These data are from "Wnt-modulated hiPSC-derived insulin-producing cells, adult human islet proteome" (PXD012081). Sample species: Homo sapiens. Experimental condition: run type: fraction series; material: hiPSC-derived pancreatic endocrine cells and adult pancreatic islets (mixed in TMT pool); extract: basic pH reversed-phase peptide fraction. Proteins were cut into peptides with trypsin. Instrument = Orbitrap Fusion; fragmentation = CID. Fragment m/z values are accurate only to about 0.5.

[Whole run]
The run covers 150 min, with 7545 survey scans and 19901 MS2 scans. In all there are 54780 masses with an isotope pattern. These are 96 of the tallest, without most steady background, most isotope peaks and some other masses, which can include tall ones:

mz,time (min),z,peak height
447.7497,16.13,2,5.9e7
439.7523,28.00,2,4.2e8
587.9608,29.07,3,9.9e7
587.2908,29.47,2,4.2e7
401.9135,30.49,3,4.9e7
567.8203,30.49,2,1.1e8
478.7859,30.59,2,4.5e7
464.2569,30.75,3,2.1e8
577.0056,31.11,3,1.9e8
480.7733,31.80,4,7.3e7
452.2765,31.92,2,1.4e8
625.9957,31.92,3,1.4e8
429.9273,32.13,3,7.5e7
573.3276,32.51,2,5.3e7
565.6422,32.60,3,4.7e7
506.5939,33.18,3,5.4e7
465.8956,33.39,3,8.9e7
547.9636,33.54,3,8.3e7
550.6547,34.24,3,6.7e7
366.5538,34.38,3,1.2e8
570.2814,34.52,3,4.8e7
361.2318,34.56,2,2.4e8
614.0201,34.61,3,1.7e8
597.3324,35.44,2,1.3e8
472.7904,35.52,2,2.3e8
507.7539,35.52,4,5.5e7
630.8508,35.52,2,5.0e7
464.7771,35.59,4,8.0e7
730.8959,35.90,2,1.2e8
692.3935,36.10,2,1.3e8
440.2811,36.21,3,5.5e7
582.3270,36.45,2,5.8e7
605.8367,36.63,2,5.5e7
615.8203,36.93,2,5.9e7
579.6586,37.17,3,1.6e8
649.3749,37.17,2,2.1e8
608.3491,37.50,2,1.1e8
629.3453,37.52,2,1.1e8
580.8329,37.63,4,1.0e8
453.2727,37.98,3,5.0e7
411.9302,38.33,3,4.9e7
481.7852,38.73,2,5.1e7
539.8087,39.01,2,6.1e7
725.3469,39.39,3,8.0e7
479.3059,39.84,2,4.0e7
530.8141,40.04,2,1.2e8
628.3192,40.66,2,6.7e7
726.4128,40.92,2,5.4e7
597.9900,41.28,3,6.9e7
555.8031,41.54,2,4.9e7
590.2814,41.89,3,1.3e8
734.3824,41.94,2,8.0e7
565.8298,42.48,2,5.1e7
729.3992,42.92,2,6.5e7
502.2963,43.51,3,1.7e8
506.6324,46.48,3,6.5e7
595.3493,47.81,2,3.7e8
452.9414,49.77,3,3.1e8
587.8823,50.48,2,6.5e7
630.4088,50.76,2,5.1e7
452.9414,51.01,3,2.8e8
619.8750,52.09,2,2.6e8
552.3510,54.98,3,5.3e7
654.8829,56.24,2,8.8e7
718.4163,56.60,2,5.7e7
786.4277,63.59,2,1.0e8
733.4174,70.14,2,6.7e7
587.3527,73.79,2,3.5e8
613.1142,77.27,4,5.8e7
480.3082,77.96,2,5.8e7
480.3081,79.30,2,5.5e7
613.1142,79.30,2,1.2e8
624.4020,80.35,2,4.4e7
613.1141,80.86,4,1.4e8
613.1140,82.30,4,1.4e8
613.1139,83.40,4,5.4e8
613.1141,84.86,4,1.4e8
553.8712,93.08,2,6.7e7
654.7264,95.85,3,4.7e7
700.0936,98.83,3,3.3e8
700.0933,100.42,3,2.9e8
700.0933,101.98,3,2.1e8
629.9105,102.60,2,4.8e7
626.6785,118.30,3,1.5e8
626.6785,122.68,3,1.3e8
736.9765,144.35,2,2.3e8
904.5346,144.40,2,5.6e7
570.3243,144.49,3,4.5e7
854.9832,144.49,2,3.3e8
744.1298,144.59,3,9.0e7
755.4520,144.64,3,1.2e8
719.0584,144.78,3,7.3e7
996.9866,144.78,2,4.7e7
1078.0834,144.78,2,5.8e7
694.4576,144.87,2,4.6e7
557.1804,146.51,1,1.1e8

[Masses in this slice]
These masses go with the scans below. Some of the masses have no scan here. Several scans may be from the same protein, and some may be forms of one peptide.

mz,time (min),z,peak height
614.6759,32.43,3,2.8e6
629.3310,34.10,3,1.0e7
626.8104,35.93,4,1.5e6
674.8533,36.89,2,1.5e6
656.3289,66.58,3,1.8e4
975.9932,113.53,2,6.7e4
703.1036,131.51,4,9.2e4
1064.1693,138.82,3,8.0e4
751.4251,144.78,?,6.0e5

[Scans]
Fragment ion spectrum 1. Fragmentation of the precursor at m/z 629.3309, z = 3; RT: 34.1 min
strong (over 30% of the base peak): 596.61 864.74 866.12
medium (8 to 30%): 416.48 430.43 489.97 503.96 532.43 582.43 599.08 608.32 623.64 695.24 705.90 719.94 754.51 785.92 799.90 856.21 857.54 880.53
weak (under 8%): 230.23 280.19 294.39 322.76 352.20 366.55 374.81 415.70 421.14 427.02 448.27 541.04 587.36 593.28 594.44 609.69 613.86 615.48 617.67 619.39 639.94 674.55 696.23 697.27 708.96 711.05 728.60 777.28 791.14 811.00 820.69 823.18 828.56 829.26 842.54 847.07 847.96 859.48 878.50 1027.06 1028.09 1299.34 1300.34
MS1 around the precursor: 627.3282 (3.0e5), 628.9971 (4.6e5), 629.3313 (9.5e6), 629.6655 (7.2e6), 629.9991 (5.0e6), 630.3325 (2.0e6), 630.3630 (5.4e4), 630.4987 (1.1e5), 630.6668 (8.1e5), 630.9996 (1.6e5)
Marked peaks:
448.27 y3
608.32 y4
695.24 y5
880.53 y7
294.39 b1++
322.76 b2++
859.48 b4
430.43 b4++
503.96 b5++
532.43 b6++
596.61 b7++
639.94 b8++
719.94 b9++
799.90 b10++
856.21 b11++
842.54 b4-NH3
623.64 precursor-H2O+++
696.23 y5 isotope
Suggested sequence: [TMT6plex]-K[TMT6plex]GSQFGQSC[Carbamidomethyl]C[Carbamidomethyl]LR (prob. 0.99)

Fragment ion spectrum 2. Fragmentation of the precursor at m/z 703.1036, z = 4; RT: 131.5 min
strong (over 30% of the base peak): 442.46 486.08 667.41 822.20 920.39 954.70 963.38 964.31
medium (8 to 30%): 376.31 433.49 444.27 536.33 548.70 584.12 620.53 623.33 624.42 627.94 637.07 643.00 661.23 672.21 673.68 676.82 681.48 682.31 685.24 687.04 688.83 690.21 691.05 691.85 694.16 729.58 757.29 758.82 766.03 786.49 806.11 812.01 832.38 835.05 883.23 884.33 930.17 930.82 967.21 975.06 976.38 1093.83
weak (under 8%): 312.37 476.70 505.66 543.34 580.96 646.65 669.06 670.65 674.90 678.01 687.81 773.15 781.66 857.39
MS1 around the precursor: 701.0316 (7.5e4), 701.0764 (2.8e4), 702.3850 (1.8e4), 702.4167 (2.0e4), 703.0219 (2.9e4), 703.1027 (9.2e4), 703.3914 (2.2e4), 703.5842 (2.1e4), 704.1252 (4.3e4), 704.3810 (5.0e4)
Marked peaks:
376.31 y1
536.33 y2
623.33 y3
312.37 y3++
786.49 y4
442.46 y5++
486.08 y6++
505.66 b6++
757.29 b10++
822.20 b11++
920.39 b13++
963.38 b14++
1093.83 b16++
954.70 b14-H2O++
624.42 y3 isotope
Suggested sequence: [TMT6plex]-RGFFIC[Carbamidomethyl]DQPYEPVSPYSC[Carbamidomethyl]K[TMT6plex] at M+1 (prob. 0.98)

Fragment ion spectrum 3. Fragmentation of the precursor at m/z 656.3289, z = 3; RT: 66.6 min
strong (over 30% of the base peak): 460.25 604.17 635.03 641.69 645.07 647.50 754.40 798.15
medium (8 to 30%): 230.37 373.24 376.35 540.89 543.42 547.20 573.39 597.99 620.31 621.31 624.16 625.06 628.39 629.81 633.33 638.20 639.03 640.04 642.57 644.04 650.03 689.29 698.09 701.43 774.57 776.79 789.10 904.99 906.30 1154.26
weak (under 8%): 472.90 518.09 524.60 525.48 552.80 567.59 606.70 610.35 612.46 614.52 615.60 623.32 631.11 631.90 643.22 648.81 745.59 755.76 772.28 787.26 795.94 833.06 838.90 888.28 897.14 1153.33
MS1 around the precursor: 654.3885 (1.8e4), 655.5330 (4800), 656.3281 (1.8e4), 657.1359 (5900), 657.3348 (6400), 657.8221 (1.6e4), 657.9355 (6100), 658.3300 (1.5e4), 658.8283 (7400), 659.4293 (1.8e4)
Marked peaks:
373.24 y3
460.25 y4
573.39 y5
701.43 y6
772.28 y7
774.57 b5
698.09 b10++
754.40 b11++
798.15 b12++
897.14 b14++
645.07 y11-H2O++
625.06 b9-H2O++
745.59 b11-H2O++
789.10 b12-H2O++
Suggested sequence: [TMT6plex]-AISC[Carbamidomethyl]LNC[Carbamidomethyl]M[Oxidation]AQLSPTR (prob. 0.99)

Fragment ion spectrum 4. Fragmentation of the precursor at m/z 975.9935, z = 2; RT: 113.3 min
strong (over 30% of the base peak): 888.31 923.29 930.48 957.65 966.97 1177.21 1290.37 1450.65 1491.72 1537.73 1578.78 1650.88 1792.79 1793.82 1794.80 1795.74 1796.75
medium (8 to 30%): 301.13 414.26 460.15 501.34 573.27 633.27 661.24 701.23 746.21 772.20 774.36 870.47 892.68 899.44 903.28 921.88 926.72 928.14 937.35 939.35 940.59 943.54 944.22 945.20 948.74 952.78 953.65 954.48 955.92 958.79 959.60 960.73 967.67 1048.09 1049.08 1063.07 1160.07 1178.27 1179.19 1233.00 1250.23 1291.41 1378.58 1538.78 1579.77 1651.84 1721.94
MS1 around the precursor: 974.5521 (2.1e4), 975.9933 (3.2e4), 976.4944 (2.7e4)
Relative to scan 3, the neutral mass is about 15.99 Da lighter. The peaks in common include scan 3's b5, y4, y5, y6 and y7.
Marked peaks:
460.15 y4
573.27 y5
701.23 y6
772.20 y7
903.28 y8
1177.21 y10
1290.37 y11
1450.65 y12
1537.73 y13
1650.88 y14
301.13 b1
414.26 b2
501.34 b3
661.24 b4
774.36 b5
888.31 b6
1378.58 b10
1491.72 b11
1578.78 b12
870.47 b6-H2O
633.27 a4
966.97 precursor-H2O++
1178.27 y10 isotope
1291.41 y11 isotope
1538.78 y13 isotope
1579.77 b12 isotope
1651.84 y14 isotope
Suggested sequence: [TMT6plex]-AISC[Carbamidomethyl]LNC[Carbamidomethyl]MAQLSPTR (prob. 0.99)

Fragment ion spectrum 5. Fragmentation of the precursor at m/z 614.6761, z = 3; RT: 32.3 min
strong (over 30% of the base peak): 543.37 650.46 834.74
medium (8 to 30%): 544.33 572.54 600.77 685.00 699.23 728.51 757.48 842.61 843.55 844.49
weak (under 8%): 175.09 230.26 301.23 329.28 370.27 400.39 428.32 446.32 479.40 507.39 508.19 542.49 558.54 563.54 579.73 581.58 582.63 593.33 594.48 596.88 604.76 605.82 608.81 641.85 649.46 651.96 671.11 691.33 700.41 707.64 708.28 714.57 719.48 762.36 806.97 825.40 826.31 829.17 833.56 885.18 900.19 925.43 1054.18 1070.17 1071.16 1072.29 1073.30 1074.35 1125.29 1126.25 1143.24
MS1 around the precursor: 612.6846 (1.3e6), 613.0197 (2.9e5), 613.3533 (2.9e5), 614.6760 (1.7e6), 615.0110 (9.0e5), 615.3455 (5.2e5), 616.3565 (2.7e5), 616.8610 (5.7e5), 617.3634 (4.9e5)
Marked peaks:
699.23 y7
650.46 y11++
757.48 y13++
329.28 b1
428.32 b2
543.37 b3
479.40 b5++
572.54 b7++
600.77 b8++
685.00 b10++
728.51 b11++
834.74 b13++
370.27 y3-NH3
719.48 b11-H2O++
301.23 a1
608.81 precursor-H2O+++
544.33 b3 isotope
700.41 y7 isotope
Suggested sequence: [TMT6plex]-VVN[Deamidated]GK[TMT6plex]GEGPASPDR (prob. 0.98)

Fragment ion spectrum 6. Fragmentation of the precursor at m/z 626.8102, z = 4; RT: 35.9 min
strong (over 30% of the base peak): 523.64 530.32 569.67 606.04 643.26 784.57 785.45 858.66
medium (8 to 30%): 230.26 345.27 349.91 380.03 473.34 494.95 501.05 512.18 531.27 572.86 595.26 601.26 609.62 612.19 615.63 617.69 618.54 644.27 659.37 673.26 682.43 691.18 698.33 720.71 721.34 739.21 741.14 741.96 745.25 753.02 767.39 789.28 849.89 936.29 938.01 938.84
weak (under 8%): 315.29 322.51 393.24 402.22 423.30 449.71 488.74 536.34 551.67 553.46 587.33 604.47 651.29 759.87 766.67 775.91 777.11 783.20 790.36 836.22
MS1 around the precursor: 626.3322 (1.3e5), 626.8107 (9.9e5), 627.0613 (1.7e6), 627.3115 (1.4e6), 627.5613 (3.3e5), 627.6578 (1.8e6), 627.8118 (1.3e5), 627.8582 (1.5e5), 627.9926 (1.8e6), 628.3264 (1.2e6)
Marked peaks:
643.26 y5
501.05 y6++
569.67 y7++
691.18 y9++
784.57 y11++
523.64 y11+++
858.66 y12++
572.86 y12+++
938.84 y13++
345.27 b1
402.22 b2
530.32 b3
789.28 b5
936.29 b6
753.02 b11++
745.25 b15+++
775.91 y11-H2O++
512.18 b3-H2O or b7++
531.27 b3 isotope
644.27 y5 isotope
790.36 b5 isotope
Suggested sequence: [TMT6plex]-N[Deamidated]GQVC[Carbamidomethyl]FSTQDHK[TMT6plex]PC[Carbamidomethyl]NPR (prob. 0.98)

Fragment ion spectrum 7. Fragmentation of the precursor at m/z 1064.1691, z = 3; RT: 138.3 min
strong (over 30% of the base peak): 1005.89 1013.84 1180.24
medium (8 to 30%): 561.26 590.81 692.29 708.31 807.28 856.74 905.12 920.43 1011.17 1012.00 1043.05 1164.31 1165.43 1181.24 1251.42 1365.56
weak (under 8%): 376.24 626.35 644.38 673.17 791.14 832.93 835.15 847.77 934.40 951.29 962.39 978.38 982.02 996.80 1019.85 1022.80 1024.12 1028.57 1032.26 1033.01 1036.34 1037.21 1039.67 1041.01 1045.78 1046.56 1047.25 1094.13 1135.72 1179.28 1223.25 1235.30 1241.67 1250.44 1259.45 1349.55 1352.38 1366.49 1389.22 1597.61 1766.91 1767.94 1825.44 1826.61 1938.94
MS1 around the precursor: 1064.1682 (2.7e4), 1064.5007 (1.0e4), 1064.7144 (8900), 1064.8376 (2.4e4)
Marked peaks:
376.24 y1
561.26 y3
708.31 y4
807.28 y5
920.43 y6
1180.24 y8
590.81 y8++
1251.42 y9
626.35 y9++
1365.56 y10
1179.28 y18++
1259.45 y19++
673.17 b4
934.40 b6
1094.13 b7
1223.25 b8
1352.38 b9
1597.61 b11
856.74 b12++
1825.44 b13
1005.89 b15++
1135.72 b17++
1250.44 y19-H2O++
847.77 b12-H2O++
996.80 b15-H2O++
1181.24 y8 isotope
1366.49 y10 isotope
1826.61 b13 isotope
Suggested sequence: [TMT6plex]-DSLQC[Carbamidomethyl]TC[Carbamidomethyl]EEMNDINAPYLVM[Oxidation]GQK[TMT6plex] (prob. 0.99)

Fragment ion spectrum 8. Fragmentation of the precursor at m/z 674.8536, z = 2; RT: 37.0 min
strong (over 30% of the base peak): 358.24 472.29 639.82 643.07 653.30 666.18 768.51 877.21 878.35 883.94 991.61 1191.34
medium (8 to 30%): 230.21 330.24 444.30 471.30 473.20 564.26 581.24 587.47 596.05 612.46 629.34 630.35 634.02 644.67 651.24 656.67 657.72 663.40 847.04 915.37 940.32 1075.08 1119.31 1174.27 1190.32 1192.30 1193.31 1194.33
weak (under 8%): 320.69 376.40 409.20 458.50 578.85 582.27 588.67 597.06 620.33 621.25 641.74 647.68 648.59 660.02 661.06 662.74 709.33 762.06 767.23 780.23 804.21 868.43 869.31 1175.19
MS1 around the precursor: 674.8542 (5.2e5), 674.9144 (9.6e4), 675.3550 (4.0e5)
Marked peaks:
581.24 y4
709.33 y5
780.23 y6
877.21 y7
991.61 y8
358.24 b1
472.29 b2
768.51 b5
915.37 b6
564.26 y4-NH3
330.24 a1
444.30 a2
666.18 precursor-H2O++
473.20 b2 isotope
878.35 y7 isotope
Suggested sequence: [TMT6plex]-QNPAQFC[Carbamidomethyl]VR (prob. 0.99)

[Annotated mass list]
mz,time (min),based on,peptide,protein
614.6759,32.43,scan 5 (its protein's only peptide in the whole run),[TMT6plex]-VVN[Deamidated]GK[TMT6plex]GEGPASPDR,NRCAM (rests on one peptide)
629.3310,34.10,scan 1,[TMT6plex]-K[TMT6plex]GSQFGQSC[Carbamidomethyl]C[Carbamidomethyl]LR,EPRS1
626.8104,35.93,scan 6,[TMT6plex]-N[Deamidated]GQVC[Carbamidomethyl]FSTQDHK[TMT6plex]PC[Carbamidomethyl]NPR,PPM1B
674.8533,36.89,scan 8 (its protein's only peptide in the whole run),[TMT6plex]-QNPAQFC[Carbamidomethyl]VR,RETREG2 (rests on one peptide)
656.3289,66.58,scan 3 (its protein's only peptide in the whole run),[TMT6plex]-AISC[Carbamidomethyl]LNC[Carbamidomethyl]M[Oxidation]AQLSPTR,WFS1 (rests on one peptide)
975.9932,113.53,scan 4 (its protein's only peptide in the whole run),[TMT6plex]-AISC[Carbamidomethyl]LNC[Carbamidomethyl]MAQLSPTR,WFS1 (rests on one peptide)
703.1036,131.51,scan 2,[TMT6plex]-RGFFIC[Carbamidomethyl]DQPYEPVSPYSC[Carbamidomethyl]K[TMT6plex] at M+1,EPRS1
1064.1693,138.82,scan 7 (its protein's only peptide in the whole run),[TMT6plex]-DSLQC[Carbamidomethyl]TC[Carbamidomethyl]EEMNDINAPYLVM[Oxidation]GQK[TMT6plex],SFRP2 (rests on one peptide)
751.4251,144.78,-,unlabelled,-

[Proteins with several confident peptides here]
- Scans 1 and 2: 2 peptides of Bifunctional glutamate/proline--tRNA ligase (EPRS1, P07814). These scans cover residues 328-339 and 675-693 of its 1512 residues.